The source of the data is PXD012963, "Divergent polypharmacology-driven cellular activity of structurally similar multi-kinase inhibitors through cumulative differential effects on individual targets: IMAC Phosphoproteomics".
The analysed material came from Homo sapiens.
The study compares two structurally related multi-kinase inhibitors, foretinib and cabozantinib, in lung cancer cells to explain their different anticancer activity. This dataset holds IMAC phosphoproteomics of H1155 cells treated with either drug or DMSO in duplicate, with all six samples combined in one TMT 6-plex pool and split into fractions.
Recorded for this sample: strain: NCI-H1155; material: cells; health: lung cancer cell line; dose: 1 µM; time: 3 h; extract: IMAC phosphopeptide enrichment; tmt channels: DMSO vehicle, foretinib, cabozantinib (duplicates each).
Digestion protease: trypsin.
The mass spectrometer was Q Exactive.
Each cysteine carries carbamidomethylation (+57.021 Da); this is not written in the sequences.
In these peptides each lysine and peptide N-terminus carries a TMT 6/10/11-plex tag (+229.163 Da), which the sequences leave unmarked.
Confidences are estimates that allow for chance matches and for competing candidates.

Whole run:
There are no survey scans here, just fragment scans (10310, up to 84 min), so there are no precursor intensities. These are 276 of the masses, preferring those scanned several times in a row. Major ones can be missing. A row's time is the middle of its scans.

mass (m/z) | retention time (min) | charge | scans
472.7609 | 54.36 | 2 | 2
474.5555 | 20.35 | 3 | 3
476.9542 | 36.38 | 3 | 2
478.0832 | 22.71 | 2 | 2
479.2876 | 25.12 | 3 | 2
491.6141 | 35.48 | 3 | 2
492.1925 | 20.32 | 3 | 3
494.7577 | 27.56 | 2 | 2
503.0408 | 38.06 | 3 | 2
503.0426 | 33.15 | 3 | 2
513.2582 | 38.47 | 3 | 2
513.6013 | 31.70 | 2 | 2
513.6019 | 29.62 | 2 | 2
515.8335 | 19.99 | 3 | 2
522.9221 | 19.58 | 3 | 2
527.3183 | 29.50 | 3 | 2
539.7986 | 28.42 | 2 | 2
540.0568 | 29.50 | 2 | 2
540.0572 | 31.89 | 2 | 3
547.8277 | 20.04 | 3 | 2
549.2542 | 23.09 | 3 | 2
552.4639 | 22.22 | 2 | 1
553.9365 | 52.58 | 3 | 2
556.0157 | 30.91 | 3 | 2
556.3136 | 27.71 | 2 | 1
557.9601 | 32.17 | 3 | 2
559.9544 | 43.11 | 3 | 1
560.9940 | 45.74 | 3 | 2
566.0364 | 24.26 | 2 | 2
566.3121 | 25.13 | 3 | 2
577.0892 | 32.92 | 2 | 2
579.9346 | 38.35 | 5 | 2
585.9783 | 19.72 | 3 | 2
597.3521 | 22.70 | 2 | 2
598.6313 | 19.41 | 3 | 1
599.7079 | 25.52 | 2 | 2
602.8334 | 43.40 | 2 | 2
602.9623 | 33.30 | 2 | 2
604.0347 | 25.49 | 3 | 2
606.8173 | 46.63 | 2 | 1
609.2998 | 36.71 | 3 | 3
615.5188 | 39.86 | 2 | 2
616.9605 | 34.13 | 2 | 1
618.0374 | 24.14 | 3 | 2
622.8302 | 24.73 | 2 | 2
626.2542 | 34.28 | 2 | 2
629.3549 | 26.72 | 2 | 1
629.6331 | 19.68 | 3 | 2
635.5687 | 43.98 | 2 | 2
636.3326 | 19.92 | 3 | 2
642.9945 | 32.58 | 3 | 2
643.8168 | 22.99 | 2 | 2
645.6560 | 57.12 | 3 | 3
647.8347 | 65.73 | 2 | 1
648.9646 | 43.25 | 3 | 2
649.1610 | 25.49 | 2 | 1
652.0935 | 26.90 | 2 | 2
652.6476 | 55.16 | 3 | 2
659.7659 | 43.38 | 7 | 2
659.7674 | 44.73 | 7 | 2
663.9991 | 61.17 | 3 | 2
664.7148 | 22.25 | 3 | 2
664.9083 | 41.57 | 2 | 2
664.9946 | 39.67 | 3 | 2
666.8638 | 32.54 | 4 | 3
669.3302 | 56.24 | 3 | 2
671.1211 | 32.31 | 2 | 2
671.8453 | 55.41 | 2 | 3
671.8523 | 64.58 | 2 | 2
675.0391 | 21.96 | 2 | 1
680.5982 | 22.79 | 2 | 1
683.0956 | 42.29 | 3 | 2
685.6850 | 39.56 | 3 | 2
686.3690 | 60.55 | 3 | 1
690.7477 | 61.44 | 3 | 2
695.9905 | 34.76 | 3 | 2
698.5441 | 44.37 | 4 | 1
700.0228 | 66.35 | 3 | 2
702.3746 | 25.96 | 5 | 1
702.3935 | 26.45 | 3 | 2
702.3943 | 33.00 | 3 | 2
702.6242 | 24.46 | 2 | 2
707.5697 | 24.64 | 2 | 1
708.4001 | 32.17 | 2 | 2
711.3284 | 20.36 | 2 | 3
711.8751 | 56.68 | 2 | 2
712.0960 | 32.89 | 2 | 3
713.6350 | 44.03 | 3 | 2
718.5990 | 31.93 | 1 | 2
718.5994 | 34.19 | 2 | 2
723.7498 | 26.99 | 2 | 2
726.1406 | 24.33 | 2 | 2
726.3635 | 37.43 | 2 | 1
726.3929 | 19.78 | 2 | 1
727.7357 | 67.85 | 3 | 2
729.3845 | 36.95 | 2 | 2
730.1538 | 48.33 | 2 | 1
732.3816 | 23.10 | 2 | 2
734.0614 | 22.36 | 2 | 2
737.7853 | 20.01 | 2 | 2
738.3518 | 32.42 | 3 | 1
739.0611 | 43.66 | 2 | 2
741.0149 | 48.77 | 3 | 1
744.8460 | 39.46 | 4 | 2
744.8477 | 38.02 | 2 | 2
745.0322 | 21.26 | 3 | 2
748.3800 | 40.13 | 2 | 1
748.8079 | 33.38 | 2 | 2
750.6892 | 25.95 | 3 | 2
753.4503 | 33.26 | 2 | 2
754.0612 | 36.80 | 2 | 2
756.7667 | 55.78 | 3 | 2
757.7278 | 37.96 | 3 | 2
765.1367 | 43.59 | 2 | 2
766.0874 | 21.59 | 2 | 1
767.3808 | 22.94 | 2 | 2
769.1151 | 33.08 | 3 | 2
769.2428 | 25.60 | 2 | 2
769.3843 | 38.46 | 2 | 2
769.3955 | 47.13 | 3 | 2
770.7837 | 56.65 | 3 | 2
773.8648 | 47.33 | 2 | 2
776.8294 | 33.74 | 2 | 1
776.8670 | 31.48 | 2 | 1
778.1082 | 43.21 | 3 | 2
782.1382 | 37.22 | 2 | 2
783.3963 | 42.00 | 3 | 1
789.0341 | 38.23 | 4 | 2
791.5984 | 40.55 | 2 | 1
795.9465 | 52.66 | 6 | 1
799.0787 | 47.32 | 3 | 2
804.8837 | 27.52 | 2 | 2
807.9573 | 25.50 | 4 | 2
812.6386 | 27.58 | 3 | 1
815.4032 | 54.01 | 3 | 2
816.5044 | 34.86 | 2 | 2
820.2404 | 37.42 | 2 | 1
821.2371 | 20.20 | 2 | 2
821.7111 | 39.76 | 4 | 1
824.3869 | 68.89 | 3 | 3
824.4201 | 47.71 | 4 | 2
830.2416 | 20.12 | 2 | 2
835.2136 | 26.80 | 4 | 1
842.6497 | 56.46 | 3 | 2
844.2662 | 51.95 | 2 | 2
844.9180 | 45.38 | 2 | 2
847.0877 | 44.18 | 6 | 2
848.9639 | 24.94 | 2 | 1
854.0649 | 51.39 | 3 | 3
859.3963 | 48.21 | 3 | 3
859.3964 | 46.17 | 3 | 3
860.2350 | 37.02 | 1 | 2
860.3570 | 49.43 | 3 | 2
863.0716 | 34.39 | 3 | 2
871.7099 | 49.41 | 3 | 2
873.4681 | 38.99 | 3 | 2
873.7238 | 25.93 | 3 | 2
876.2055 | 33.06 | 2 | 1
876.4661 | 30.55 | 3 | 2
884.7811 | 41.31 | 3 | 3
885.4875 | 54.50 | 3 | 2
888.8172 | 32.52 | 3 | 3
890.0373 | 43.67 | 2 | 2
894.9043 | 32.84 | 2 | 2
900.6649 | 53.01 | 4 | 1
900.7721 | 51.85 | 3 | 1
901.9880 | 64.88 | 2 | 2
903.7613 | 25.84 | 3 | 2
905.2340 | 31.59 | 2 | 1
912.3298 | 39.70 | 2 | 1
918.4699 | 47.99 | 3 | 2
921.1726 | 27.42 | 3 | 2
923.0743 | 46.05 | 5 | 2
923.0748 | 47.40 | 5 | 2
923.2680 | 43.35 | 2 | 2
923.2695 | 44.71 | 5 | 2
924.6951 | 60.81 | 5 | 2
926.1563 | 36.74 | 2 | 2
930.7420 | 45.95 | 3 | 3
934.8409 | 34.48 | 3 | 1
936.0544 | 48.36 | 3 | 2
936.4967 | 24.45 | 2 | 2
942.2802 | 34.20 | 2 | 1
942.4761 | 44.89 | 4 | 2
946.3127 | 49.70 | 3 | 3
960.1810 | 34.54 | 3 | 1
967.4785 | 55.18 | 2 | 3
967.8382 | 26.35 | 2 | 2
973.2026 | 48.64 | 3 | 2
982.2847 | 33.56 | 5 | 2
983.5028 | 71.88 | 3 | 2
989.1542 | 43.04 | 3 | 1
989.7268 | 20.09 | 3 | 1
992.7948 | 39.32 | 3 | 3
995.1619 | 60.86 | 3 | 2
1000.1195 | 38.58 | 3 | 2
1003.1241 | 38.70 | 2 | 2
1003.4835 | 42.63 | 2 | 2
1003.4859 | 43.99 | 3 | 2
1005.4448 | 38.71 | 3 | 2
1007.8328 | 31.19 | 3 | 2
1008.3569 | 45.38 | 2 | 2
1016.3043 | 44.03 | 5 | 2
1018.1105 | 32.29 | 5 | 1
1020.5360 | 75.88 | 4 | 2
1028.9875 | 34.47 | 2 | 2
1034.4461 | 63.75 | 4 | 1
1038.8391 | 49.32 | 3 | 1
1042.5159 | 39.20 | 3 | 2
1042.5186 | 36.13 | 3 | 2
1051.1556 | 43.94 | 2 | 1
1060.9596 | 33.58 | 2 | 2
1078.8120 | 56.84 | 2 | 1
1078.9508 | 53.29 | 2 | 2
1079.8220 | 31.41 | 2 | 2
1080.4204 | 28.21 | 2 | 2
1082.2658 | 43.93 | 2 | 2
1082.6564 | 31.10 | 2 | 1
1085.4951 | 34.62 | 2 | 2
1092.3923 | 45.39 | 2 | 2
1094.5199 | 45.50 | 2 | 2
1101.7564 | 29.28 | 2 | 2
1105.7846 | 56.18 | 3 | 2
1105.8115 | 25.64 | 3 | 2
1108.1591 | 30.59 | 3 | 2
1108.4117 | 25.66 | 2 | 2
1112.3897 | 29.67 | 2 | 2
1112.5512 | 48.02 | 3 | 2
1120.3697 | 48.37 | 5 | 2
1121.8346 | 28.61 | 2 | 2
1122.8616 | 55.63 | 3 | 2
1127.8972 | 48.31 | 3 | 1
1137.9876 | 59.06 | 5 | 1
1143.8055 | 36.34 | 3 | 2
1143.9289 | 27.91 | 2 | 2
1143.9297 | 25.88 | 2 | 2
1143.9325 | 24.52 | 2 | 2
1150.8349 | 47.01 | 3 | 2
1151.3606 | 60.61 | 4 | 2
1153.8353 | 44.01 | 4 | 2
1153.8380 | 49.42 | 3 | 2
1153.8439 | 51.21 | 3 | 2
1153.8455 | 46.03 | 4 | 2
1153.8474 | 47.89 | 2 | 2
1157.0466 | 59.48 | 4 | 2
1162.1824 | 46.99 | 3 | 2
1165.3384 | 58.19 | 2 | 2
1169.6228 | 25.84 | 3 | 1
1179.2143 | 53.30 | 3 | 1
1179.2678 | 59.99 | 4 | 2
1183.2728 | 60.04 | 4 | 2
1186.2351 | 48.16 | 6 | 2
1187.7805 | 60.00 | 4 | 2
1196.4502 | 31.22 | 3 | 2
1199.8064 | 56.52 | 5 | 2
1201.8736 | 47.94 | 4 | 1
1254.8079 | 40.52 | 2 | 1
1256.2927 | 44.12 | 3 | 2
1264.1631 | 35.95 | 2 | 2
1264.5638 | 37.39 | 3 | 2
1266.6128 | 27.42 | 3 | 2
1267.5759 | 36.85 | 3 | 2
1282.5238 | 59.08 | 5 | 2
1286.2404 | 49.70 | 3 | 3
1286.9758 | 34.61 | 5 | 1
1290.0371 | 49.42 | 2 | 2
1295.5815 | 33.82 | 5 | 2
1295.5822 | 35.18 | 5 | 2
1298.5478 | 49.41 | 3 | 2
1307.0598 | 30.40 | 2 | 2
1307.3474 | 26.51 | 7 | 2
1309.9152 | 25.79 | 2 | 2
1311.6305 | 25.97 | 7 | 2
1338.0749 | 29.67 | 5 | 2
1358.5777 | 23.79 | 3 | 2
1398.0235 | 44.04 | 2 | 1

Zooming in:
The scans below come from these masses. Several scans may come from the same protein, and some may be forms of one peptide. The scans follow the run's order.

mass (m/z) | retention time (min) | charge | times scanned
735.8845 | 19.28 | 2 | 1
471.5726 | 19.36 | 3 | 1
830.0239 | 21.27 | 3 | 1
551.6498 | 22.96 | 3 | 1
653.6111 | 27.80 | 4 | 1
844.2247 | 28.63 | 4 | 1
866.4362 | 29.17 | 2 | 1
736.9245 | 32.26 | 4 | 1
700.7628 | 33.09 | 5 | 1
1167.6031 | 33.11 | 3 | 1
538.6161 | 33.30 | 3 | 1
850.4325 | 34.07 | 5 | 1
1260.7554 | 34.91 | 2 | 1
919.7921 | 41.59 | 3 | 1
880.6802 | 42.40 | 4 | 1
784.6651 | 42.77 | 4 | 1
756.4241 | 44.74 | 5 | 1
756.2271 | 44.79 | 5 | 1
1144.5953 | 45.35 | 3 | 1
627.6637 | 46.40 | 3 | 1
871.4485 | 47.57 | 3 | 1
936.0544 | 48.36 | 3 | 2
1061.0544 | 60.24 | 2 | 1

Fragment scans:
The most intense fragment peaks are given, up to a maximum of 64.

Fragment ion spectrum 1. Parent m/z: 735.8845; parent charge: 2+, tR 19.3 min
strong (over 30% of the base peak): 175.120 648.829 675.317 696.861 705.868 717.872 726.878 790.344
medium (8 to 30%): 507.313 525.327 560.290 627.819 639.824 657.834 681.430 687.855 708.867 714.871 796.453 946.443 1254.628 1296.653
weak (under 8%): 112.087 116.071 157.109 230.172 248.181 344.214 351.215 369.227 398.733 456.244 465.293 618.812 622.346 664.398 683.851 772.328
Leading candidate: NTDDDRPPRR
Match confidence: very strong
Lower-ranked matches: none in contention
Explained peaks:
* 112.087 = imm(R-NH3)
* 157.109 = y1-H2O
* 175.120 = y1
* 230.172 = tag ion
* 344.214 = b1
* 351.215 = internal RPP
* 398.733 = y6++
* 456.244 = y7++
* 507.313 = y4-H2O
* 525.327 = y4
* 560.290 = b3
* 639.824 = b9-H2O++
* 648.829 = b9++
* 664.398 = y5-NH3
* 675.317 = b4
* 681.430 = y5
* 726.878 = parent-H2O++
* 772.328 = b5-H2O
* 790.344 = b5
* 796.453 = y6
* 946.443 = b6
* 1296.653 = b9

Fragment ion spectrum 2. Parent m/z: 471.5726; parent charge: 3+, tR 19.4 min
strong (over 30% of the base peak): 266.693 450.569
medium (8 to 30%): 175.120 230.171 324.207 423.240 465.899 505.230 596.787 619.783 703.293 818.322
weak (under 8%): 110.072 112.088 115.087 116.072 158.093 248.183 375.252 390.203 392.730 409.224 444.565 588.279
Leading candidate: CDM[Oxidation]NDKR
Match confidence: very strong
Lower-ranked matches: none in contention
Explained peaks:
* 112.088 = imm(R-NH3)
* 158.093 = y1-NH3
* 175.120 = y1
* 230.171 = tag ion
* 266.693 = y2++
* 324.207 = y3++
* 390.203 = b1
* 465.899 = parent-NH3+++
* 505.230 = b2

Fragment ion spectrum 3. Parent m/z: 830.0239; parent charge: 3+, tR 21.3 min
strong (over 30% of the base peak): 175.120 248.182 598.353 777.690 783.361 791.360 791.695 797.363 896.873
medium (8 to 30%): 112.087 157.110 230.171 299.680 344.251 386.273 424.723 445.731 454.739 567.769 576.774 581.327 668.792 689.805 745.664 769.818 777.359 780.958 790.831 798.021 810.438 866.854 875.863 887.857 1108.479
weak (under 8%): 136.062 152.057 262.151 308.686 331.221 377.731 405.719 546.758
Leading candidate: RPDPDS[Phospho]DEDEDYERERR
Match confidence: very strong
Lower-ranked matches: none in contention
Explained peaks:
* 112.087 = imm(R-NH3)
* 157.110 = y1-H2O
* 175.120 = y1
* 230.171 = tag ion
* 299.680 = b3++
* 308.686 = y4++
* 331.221 = y2
* 386.273 = b1
* 405.719 = b5++
* 445.731 = y6-H2O++
* 454.739 = y6++
* 567.769 = y8-H2O++
* 576.774 = y8++
* 581.327 = b3-NH3
* 598.353 = b3
* 689.805 = y10-H2O++
* 790.831 = y12-H3PO4++
* 797.363 = parent-H3PO4+++
* 810.438 = b5
* 896.873 = y14-H3PO4++

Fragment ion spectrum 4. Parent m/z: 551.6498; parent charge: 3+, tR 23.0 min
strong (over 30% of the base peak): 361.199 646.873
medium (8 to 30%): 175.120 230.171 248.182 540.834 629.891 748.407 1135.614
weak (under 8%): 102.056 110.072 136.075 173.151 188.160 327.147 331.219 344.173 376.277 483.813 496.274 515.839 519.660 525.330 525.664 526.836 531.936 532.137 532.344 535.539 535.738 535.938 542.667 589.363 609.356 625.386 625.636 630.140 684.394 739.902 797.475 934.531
Leading candidate: EHIKNPDWR
Match confidence: very strong
Lower-ranked matches: none in contention
Explained peaks:
* 102.056 = imm(E)
* 110.072 = imm(H)
* 175.120 = y1
* 230.171 = tag ion
* 331.219 = a1
* 344.173 = y2-NH3
* 361.199 = y2
* 483.813 = b4++
* 496.274 = b2
* 540.834 = b5++
* 589.363 = b6++
* 609.356 = b3
* 646.873 = b7++
* 684.394 = internal KNPD

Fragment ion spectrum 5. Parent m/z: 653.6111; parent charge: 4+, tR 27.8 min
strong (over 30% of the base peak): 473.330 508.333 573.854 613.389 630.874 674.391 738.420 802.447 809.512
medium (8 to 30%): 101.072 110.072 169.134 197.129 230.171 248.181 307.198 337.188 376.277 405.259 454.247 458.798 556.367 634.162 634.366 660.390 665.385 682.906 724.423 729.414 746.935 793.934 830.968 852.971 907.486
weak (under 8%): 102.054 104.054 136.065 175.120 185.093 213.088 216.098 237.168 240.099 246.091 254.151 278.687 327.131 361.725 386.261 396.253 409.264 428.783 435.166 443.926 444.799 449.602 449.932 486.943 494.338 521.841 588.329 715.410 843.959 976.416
Leading candidate: KTEVVMNSQQTPVGT[Phospho]PK
Match confidence: very strong
Lower-ranked matches: none in contention
Explained peaks:
* 101.072 = imm(Q)
* 102.054 = imm(E)
* 104.054 = imm(M)
* 169.134 = internal PV-CO
* 197.129 = internal PV
* 216.098 = internal SQ
* 230.171 = tag ion
* 237.168 = y2++
* 246.091 = internal MN
* 254.151 = internal PVG
* 278.687 = y3-H3PO4++
* 307.198 = y4-H3PO4++
* 376.277 = y1
* 405.259 = y6-H3PO4++
* 409.264 = b3++
* 435.166 = internal PVGT[Phospho]
* 454.247 = y6++
* 458.798 = b4++
* 473.330 = y2
* 508.333 = b5++
* 556.367 = y3-H3PO4
* 573.854 = b6++
* 613.389 = y4-H3PO4
* 630.874 = b7++
* 665.385 = b8-H2O++
* 674.391 = b8++
* 729.414 = b9-H2O++
* 738.420 = b9++
* 793.934 = b10-NH3++
* 802.447 = b10++
* 809.512 = y6-H3PO4
* 852.971 = b11++
* 907.486 = y6

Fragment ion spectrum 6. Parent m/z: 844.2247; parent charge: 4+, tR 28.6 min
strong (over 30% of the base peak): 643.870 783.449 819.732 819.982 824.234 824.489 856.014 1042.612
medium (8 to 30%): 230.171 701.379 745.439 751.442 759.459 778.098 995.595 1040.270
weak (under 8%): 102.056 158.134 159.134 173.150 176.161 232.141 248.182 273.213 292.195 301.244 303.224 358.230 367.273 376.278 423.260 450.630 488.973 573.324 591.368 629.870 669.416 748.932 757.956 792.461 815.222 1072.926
Leading candidate: QSQQPMKPIS[Phospho]PVKDPVSPASQK
Match confidence: very strong
Lower-ranked matches: none in contention
Explained peaks:
* 230.171 = tag ion
* 358.230 = b1
* 376.278 = y1
* 573.324 = b3
* 591.368 = y3
* 643.870 = b7++
* 669.416 = internal PVKD
* 701.379 = b4
* 748.932 = b9++
* 757.956 = y10++
* 759.459 = y5
* 778.098 = b14+++
* 783.449 = b10-H3PO4++
* 819.732 = parent-H3PO4++++
* 819.982 = parent-H3PO4++++ isotope
* 856.014 = y12++
* 995.595 = y15-H3PO4++
* 1042.612 = y8

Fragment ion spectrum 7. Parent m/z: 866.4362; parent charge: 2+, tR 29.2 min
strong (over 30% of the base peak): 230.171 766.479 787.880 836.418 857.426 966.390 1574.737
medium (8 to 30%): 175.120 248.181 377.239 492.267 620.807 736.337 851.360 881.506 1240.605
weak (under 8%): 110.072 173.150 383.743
Leading candidate: FDEDDDKSFR
Match confidence: very strong
Lower-ranked matches: none in contention
Explained peaks:
* 175.120 = y1
* 230.171 = tag ion
* 377.239 = b1
* 492.267 = b2
* 620.807 = y8++
* 736.337 = b4
* 766.479 = y4
* 851.360 = b5
* 857.426 = parent-H2O++
* 881.506 = y5
* 966.390 = b6
* 1240.605 = y8

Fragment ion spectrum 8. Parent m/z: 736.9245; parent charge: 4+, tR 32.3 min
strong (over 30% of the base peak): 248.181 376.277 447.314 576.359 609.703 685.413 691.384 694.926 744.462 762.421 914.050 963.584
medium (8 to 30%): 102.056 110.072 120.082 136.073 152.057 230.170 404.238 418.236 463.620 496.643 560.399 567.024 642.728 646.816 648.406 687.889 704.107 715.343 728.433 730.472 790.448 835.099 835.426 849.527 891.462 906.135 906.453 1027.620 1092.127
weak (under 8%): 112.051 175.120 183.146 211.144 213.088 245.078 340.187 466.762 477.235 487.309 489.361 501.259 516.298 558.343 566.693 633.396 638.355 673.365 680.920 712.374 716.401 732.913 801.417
Leading candidate: RAASGYPVKVPLEVQEADEAK
Match confidence: very strong
Lower-ranked matches: none in contention
Explained peaks:
* 102.056 = imm(E)
* 211.144 = internal PL
* 230.170 = tag ion
* 245.078 = internal DE
* 340.187 = internal PLE
* 376.277 = y1
* 418.236 = b6++
* 447.314 = y2
* 463.620 = b9+++
* 466.762 = b7++
* 496.643 = b10+++
* 501.259 = y7-H2O++
* 516.298 = b8++
* 558.343 = y3-H2O
* 566.693 = b12+++
* 567.024 = b12+++ isotope
* 576.359 = y3
* 609.703 = b13+++
* 642.728 = b14+++
* 685.413 = b15+++
* 691.384 = y4
* 694.926 = b9++
* 728.433 = b16+++
* 744.462 = b10++
* 762.421 = y5
* 790.448 = b18+++
* 849.527 = b12++
* 891.462 = y6
* 914.050 = b13++
* 963.584 = b14++
* 1027.620 = b15++
* 1092.127 = b16++

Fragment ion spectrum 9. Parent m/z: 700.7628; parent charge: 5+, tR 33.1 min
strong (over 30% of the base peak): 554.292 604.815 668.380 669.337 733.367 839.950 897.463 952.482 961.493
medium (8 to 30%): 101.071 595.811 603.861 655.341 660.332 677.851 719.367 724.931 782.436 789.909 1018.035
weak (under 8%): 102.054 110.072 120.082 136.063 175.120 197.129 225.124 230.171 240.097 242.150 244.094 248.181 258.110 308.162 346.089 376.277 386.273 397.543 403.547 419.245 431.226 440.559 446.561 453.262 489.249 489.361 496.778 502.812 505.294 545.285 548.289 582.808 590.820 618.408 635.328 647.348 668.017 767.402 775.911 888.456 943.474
Leading candidate: RPVHGESDTEQLQDDDIETTKVEMLR
Match confidence: very strong
Lower-ranked matches: none in contention
Explained peaks:
* 101.071 = imm(Q)
* 102.054 = imm(E)
* 110.072 = imm(H)
* 175.120 = y1
* 197.129 = internal PV
* 230.171 = tag ion
* 240.097 = internal EQ-H2O
* 242.150 = internal QL
* 244.094 = internal QD
* 258.110 = internal EQ
* 346.089 = internal DDD
* 386.273 = b1
* 403.547 = b9+++
* 419.245 = y3
* 446.561 = b10+++
* 453.262 = b6++
* 489.249 = b11+++
* 496.778 = b7++
* 502.812 = y6++
* 545.285 = b8-H2O++
* 548.289 = y4
* 554.292 = b8++
* 595.811 = b9-H2O++
* 603.861 = y8++
* 604.815 = b9++
* 660.332 = b10-H2O++
* 668.380 = y9++
* 669.337 = b10++
* 733.367 = b11++
* 782.436 = y11++
* 789.909 = b12++
* 839.950 = y12++
* 888.456 = y13-H2O++
* 897.463 = y13++
* 952.482 = y14-H2O++
* 961.493 = y14++
* 1018.035 = y15++

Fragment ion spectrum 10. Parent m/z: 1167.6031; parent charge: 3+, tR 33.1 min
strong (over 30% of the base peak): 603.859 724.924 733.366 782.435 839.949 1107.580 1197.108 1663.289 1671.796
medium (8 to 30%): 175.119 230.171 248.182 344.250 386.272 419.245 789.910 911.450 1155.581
Leading candidate: RPVHGESDTEQLQDDDIETTKVEMLR at M+1
Match confidence: strong
Lower-ranked matches: none in contention
Explained peaks:
* 175.119 = y1
* 230.171 = tag ion
* 386.272 = b1
* 419.245 = y3
* 603.859 = y8++
* 724.924 = y10++
* 733.366 = b11++
* 782.435 = y11++
* 789.910 = b12++
* 839.949 = y12++
* 911.450 = b14++
* 1107.580 = b8
* 1197.108 = y18++

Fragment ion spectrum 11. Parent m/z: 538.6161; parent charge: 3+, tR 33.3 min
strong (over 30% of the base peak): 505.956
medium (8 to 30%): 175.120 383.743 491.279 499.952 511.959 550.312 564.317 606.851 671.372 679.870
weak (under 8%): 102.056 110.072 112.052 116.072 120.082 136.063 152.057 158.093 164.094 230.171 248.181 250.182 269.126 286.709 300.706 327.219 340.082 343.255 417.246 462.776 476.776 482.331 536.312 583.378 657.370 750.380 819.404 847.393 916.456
Leading candidate: IRTPS[Phospho]GEFLER
Match confidence: very strong
Lower-ranked matches: none in contention
Explained peaks:
* 102.056 = imm(E)
* 120.082 = imm(F)
* 158.093 = y1-NH3
* 175.120 = y1
* 230.171 = tag ion
* 250.182 = b2++
* 300.706 = b3++
* 343.255 = b1
* 383.743 = b5-H3PO4++
* 417.246 = y3
* 476.776 = b7-H3PO4++
* 482.331 = b2-NH3
* 505.956 = parent-H3PO4+++
* 550.312 = b8-H3PO4++
* 564.317 = y4
* 583.378 = b3-NH3
* 606.851 = b9-H3PO4++
* 671.372 = b10-H3PO4++
* 750.380 = y6
* 819.404 = y7-H3PO4
* 916.456 = y8-H3PO4

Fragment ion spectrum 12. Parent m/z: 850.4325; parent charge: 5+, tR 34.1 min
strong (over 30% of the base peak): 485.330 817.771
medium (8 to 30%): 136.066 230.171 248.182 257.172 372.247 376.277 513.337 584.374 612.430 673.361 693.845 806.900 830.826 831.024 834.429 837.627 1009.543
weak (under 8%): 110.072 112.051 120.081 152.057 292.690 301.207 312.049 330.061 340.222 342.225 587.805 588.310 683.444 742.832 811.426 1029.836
Leading candidate: AAIPPPVYEEQDRPRS[Phospho]PTGPSNSFLANM[Oxidation]GGTVAHK at M+2
Match confidence: moderate
Lower-ranked matches: AAIPPPVYEEQDRPRSPTGPSNS[Phospho]FLANM[Oxidation]GGTVAHK at M+2, very weak; AAIPPPVYEEQDRPRSPTGPS[Phospho]NSFLANM[Oxidation]GGTVAHK at M+2, very weak
The peaks do not settle the modification site.
Explained peaks under the best match:
* 110.072 = imm(H)
* 120.081 = imm(F)
* 230.171 = tag ion
* 257.172 = y2++
* 292.690 = y3++
* 301.207 = b1
* 342.225 = y4++
* 372.247 = b2
* 376.277 = y1
* 485.330 = b3
* 513.337 = y2
* 584.374 = y3
* 683.444 = y4
* 1009.543 = b16-H3PO4++
* 1029.836 = b26+++

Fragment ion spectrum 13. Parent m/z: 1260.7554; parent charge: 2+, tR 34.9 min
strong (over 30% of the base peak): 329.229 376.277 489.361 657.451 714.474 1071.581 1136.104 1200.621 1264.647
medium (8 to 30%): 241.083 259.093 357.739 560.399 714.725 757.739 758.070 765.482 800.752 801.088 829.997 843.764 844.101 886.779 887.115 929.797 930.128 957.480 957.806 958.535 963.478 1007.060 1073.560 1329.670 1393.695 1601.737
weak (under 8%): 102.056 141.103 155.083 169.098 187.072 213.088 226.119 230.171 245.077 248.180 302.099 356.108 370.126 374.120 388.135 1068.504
Leading candidate: unidentified

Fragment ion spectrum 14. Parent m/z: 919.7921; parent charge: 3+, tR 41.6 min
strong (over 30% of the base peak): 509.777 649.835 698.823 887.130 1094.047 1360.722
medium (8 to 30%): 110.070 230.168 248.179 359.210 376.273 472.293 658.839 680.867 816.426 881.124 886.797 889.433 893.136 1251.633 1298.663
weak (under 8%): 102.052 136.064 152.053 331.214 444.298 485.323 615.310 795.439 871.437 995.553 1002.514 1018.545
Leading candidate: ELPPELSHLDPNS[Phospho]PMREEK at M+1
Match confidence: strong
Lower-ranked matches: none in contention
Explained peaks:
* 110.070 = imm(H)
* 230.168 = tag ion
* 331.214 = a1
* 359.210 = b1
* 376.273 = y1
* 444.298 = a2
* 472.293 = b2
* 509.777 = y6++
* 649.835 = y9-H3PO4++
* 680.867 = b10++
* 698.823 = y9++
* 795.439 = b5
* 886.797 = parent-H3PO4+++
* 887.130 = parent-H3PO4+++ isotope
* 995.553 = b7
* 1018.545 = y6
* 1094.047 = y17-H3PO4++
* 1298.663 = y9-H3PO4
* 1360.722 = b10

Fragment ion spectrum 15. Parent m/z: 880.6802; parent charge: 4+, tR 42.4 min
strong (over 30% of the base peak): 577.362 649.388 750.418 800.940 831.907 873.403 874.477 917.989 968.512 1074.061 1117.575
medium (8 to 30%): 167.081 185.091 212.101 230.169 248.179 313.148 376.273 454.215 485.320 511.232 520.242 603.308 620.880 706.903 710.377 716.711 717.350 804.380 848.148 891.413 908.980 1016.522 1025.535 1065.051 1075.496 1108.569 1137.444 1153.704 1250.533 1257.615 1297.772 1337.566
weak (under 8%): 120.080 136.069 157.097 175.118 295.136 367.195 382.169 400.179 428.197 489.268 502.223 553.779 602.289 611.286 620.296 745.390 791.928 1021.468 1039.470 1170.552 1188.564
Leading candidate: MQNNSSP[Oxidation]S[Phospho]ISPNTSFTSDGSPSPLGGIKR at M+2
Match confidence: strong
Lower-ranked matches: MQNNSSPS[Phospho]ISP[Oxidation]NTSFTSDGSPSPLGGIKR at M+2, very weak
The peaks do not settle the modification site.
Explained peaks under the best match:
* 120.080 = imm(F)
* 157.097 = internal SP-CO
* 167.081 = internal SP-H2O
* 175.118 = y1
* 185.091 = internal SP
* 212.101 = internal PN
* 230.169 = tag ion
* 295.136 = internal PNT-H2O
* 313.148 = internal PNT
* 400.179 = internal SPNT
* 485.320 = y7++
* 489.268 = b2
* 577.362 = y9++
* 603.308 = b3
* 620.880 = y10++
* 649.388 = y11++
* 706.903 = y12++
* 717.350 = b4
* 745.390 = y20+++
* 750.418 = y13++
* 791.928 = y14-H2O++
* 800.940 = y14++
* 804.380 = b5
* 873.403 = b6-H2O
* 874.477 = y15++
* 891.413 = b6
* 908.980 = y16-H2O++
* 917.989 = y16++
* 968.512 = y17++
* 1016.522 = y18-H2O++
* 1025.535 = y18++
* 1065.051 = y19-H2O++
* 1074.061 = y19++
* 1108.569 = y20-H2O++
* 1117.575 = y20++
* 1257.615 = y22++
* 1297.772 = y11

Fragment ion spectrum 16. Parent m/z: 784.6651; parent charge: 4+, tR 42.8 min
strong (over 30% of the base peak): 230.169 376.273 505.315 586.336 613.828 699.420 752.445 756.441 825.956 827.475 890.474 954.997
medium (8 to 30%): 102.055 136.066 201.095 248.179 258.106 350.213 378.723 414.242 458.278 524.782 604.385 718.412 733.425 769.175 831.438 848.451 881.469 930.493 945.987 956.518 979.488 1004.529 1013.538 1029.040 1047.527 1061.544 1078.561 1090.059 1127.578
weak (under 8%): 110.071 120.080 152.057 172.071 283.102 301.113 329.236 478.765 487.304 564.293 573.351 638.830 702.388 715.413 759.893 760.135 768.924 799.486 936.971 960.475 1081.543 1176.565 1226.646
Leading candidate: VEQLGAEGNVEESQKVMDEVEK at M+1
Match confidence: very strong
Lower-ranked matches: none in contention
Explained peaks:
* 102.055 = imm(E)
* 172.071 = internal GN
* 230.169 = tag ion
* 258.106 = internal EQ
* 283.102 = internal EGN-H2O
* 301.113 = internal EGN
* 329.236 = b1
* 376.273 = y1
* 458.278 = b2
* 487.304 = y2-H2O
* 505.315 = y2
* 573.351 = internal SQK
* 586.336 = b3
* 604.385 = y3
* 699.420 = b4
* 715.413 = y4-H2O
* 718.412 = y8++
* 733.425 = y4
* 756.441 = b5
* 799.486 = a6
* 825.956 = y10++
* 827.475 = b6
* 848.451 = y5
* 881.469 = y11-H2O++
* 890.474 = y11++
* 945.987 = y12-H2O++
* 954.997 = y12++
* 956.518 = b7
* 979.488 = y6
* 1004.529 = y13++
* 1013.538 = b8
* 1029.040 = b15++
* 1061.544 = y14++
* 1078.561 = y7
* 1081.543 = y15-NH3++
* 1090.059 = y15++
* 1127.578 = b9
* 1226.646 = b10

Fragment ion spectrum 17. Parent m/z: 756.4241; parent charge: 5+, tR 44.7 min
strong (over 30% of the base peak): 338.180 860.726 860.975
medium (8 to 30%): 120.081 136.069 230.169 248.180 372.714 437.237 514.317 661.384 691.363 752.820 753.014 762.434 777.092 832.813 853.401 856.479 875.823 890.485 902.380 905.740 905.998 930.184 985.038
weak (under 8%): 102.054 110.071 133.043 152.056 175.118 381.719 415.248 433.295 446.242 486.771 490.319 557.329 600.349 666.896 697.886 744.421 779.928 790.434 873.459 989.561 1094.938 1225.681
Leading candidate: NAVFTQVYEGLKPSDKYEKPLDYR at M+1
Match confidence: very strong
Lower-ranked matches: none in contention
Explained peaks:
* 102.054 = imm(E)
* 120.081 = imm(F)
* 175.118 = y1
* 230.169 = tag ion
* 338.180 = y2
* 415.248 = b2
* 514.317 = b3
* 557.329 = y9+++
* 661.384 = b4
* 744.421 = b5-H2O
* 752.820 = parent-NH3^5
* 762.434 = b5
* 832.813 = y15+++
* 873.459 = b6-NH3
* 875.823 = y16+++
* 890.485 = b6
* 930.184 = y17+++
* 985.038 = y12++
* 989.561 = b7

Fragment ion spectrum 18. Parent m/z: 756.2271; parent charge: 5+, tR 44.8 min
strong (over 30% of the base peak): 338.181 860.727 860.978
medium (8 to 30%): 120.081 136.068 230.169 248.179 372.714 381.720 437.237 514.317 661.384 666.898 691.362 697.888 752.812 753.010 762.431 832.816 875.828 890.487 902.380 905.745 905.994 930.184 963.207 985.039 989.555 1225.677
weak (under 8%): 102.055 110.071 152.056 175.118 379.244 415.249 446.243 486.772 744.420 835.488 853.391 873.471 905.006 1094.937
Leading candidate: NAVFTQVYEGLKPSDKYEKPLDYR
Match confidence: very strong
Lower-ranked matches: none in contention
Explained peaks:
* 102.055 = imm(E)
* 120.081 = imm(F)
* 175.118 = y1
* 230.169 = tag ion
* 338.181 = y2
* 415.249 = b2
* 514.317 = b3
* 661.384 = b4
* 744.420 = b5-H2O
* 752.812 = parent-NH3^5
* 753.010 = parent-NH3^5 isotope
* 762.431 = b5
* 832.816 = y15+++
* 835.488 = y9++
* 873.471 = b6-NH3
* 875.828 = y16+++
* 890.487 = b6
* 930.184 = y17+++
* 963.207 = y18+++
* 985.039 = y12++
* 989.555 = b7

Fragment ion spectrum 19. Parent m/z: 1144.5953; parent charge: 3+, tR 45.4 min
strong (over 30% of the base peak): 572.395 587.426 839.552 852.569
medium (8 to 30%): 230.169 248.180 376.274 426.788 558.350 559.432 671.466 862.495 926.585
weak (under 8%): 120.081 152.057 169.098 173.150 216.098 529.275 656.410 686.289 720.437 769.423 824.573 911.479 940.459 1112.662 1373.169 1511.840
Leading candidate: KPPAPPS[Phospho]PVQSQS[Phospho]PSTNWSPAVPVK at M+1
Match confidence: strong
Lower-ranked matches: KPPAPPS[Phospho]PVQS[Phospho]QSPSTNWSPAVPVK at M+1, very weak
The peaks do not settle the modification site.
Explained peaks under the best match:
* 169.098 = internal PA
* 216.098 = internal QS
* 230.169 = tag ion
* 376.274 = y1
* 426.788 = b4++
* 558.350 = b7-H3PO4++
* 559.432 = a1
* 572.395 = y3
* 587.426 = b1
* 656.410 = b9-H3PO4++
* 671.466 = y4
* 686.289 = internal PPS[Phospho]PVQ
* 720.437 = b10-H3PO4++
* 769.423 = b10++
* 824.573 = a4
* 839.552 = y6
* 852.569 = b4
* 911.479 = b13-H3PO4++
* 926.585 = y7
* 1112.662 = y8
* 1511.840 = y12

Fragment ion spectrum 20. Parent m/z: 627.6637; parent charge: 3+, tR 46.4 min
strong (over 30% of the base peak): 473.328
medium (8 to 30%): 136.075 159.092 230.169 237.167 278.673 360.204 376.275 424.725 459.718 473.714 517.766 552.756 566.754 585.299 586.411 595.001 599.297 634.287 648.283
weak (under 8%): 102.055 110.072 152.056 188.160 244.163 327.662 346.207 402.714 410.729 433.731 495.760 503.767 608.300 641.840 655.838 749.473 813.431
Leading candidate: RTS[Phospho]YEWYIPK
Match confidence: strong
Lower-ranked matches: RT[Phospho]SYEWYIPK, very weak
The peaks do not settle the modification site.
Explained peaks under the best match:
* 102.055 = imm(E)
* 136.075 = imm(Y)
* 159.092 = imm(W)
* 230.169 = tag ion
* 237.167 = y2++
* 244.163 = b2++
* 278.673 = b3-H3PO4++
* 327.662 = b3++
* 360.204 = b4-H3PO4++
* 376.275 = y1
* 424.725 = b5-H3PO4++
* 473.328 = y2
* 473.714 = b5++
* 517.766 = b6-H3PO4++
* 566.754 = b6++
* 586.411 = y3
* 595.001 = parent-H3PO4+++
* 599.297 = b7-H3PO4++
* 648.283 = b7++
* 655.838 = b8-H3PO4++
* 749.473 = y4

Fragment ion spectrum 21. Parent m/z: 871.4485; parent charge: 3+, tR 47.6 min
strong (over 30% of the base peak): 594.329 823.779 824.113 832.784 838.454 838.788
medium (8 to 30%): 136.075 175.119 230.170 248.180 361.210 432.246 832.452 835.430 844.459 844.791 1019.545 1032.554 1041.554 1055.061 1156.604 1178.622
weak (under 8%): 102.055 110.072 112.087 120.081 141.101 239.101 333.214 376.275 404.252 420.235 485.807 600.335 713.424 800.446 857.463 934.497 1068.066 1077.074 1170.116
Leading candidate: MAPALSGANLTS[Phospho]PRVPLSAYER at M+2
Match confidence: strong
Lower-ranked matches: none in contention
Explained peaks:
* 102.055 = imm(E)
* 112.087 = imm(R-NH3)
* 136.075 = imm(Y)
* 175.119 = y1
* 230.170 = tag ion
* 333.214 = a1
* 361.210 = b1
* 404.252 = a2
* 432.246 = b2
* 594.329 = y10++
* 600.335 = b4
* 713.424 = b5
* 800.446 = b6
* 835.430 = y7
* 857.463 = b7
* 934.497 = y8

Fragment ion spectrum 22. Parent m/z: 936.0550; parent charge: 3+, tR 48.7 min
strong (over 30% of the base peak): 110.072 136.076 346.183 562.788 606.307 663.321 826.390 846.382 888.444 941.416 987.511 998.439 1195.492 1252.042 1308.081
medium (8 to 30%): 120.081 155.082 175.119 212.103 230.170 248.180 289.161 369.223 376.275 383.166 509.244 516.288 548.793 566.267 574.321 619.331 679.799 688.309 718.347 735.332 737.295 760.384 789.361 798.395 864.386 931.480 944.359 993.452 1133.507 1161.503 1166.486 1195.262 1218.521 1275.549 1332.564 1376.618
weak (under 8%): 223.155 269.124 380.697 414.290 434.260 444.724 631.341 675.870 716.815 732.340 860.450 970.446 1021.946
Leading candidate: none found

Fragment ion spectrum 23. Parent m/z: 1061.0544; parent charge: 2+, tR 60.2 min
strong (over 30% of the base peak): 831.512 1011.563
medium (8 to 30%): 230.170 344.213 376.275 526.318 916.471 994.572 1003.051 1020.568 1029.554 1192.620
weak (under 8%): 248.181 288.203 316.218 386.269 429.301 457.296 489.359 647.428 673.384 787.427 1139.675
Leading candidate: NLS[Phospho]FNELYPSGTLK
Match confidence: very strong
Lower-ranked matches: none in contention
Explained peaks:
* 230.170 = tag ion
* 316.218 = a1
* 344.213 = b1
* 376.275 = y1
* 429.301 = a2
* 457.296 = b2
* 489.359 = y2
* 526.318 = b3-H3PO4
* 647.428 = y4
* 673.384 = b4-H3PO4
* 787.427 = b5-H3PO4
* 831.512 = y6
* 916.471 = b6-H3PO4
* 994.572 = y7
* 1029.554 = b7-H3PO4
* 1192.620 = b8-H3PO4

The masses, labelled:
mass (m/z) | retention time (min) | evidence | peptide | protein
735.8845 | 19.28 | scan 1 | NTDDDRPPRR | EIF3A
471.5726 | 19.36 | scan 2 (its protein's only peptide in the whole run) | CDM[Oxidation]NDKR | RAB8B (rests on one peptide)
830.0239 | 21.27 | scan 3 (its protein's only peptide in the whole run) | RPDPDS[Phospho]DEDEDYERERR | RBM17 (rests on one peptide)
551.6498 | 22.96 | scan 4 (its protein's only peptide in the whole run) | EHIKNPDWR | KPNB1 (rests on one peptide)
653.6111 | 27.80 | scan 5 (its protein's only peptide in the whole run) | KTEVVMNSQQTPVGT[Phospho]PK | PALM (rests on one peptide)
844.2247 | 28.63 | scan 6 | QSQQPMKPIS[Phospho]PVKDPVSPASQK | TP53BP1
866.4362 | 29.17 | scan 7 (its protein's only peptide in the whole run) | FDEDDDKSFR | PPFIA1 (rests on one peptide)
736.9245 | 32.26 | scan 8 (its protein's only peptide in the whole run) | RAASGYPVKVPLEVQEADEAK | VARS1 (rests on one peptide)
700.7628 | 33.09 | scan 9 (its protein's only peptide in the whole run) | RPVHGESDTEQLQDDDIETTKVEMLR | NUP85 (rests on one peptide)
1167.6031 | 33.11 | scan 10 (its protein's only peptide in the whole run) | RPVHGESDTEQLQDDDIETTKVEMLR at M+1 | NUP85 (rests on one peptide)
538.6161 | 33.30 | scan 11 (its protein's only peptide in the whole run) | IRTPS[Phospho]GEFLER | FAF1 (rests on one peptide)
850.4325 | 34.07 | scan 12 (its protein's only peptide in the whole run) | AAIPPPVYEEQDRPRS[Phospho]PTGPSNSFLANM[Oxidation]GGTVAHK at M+2 (uncertain) | RBM17, if the peptide is right (rests on one peptide)
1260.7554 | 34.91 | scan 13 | no label | -
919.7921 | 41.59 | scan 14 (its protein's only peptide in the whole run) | ELPPELSHLDPNS[Phospho]PMREEK at M+1 | CECR2 (rests on one peptide)
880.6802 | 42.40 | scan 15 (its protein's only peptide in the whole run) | MQNNSSP[Oxidation]S[Phospho]ISPNTSFTSDGSPSPLGGIKR at M+2 (site uncertain) | XRN2 (rests on one peptide)
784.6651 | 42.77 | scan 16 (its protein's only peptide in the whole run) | VEQLGAEGNVEESQKVMDEVEK at M+1 | LUC7L2 (rests on one peptide)
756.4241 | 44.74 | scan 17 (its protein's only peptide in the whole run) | NAVFTQVYEGLKPSDKYEKPLDYR at M+1 | HECTD3 (rests on one peptide)
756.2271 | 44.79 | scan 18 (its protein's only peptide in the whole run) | NAVFTQVYEGLKPSDKYEKPLDYR | HECTD3 (rests on one peptide)
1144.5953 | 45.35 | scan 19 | KPPAPPS[Phospho]PVQSQS[Phospho]PSTNWSPAVPVK at M+1 (site uncertain) | SRRM1
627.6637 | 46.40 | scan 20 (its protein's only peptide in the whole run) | RTS[Phospho]YEWYIPK (site uncertain) | TRAPPC11 (rests on one peptide)
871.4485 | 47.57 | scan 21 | MAPALSGANLTS[Phospho]PRVPLSAYER at M+2 | SRRM2
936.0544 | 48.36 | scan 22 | no label | -
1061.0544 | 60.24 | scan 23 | NLS[Phospho]FNELYPSGTLK | AHCTF1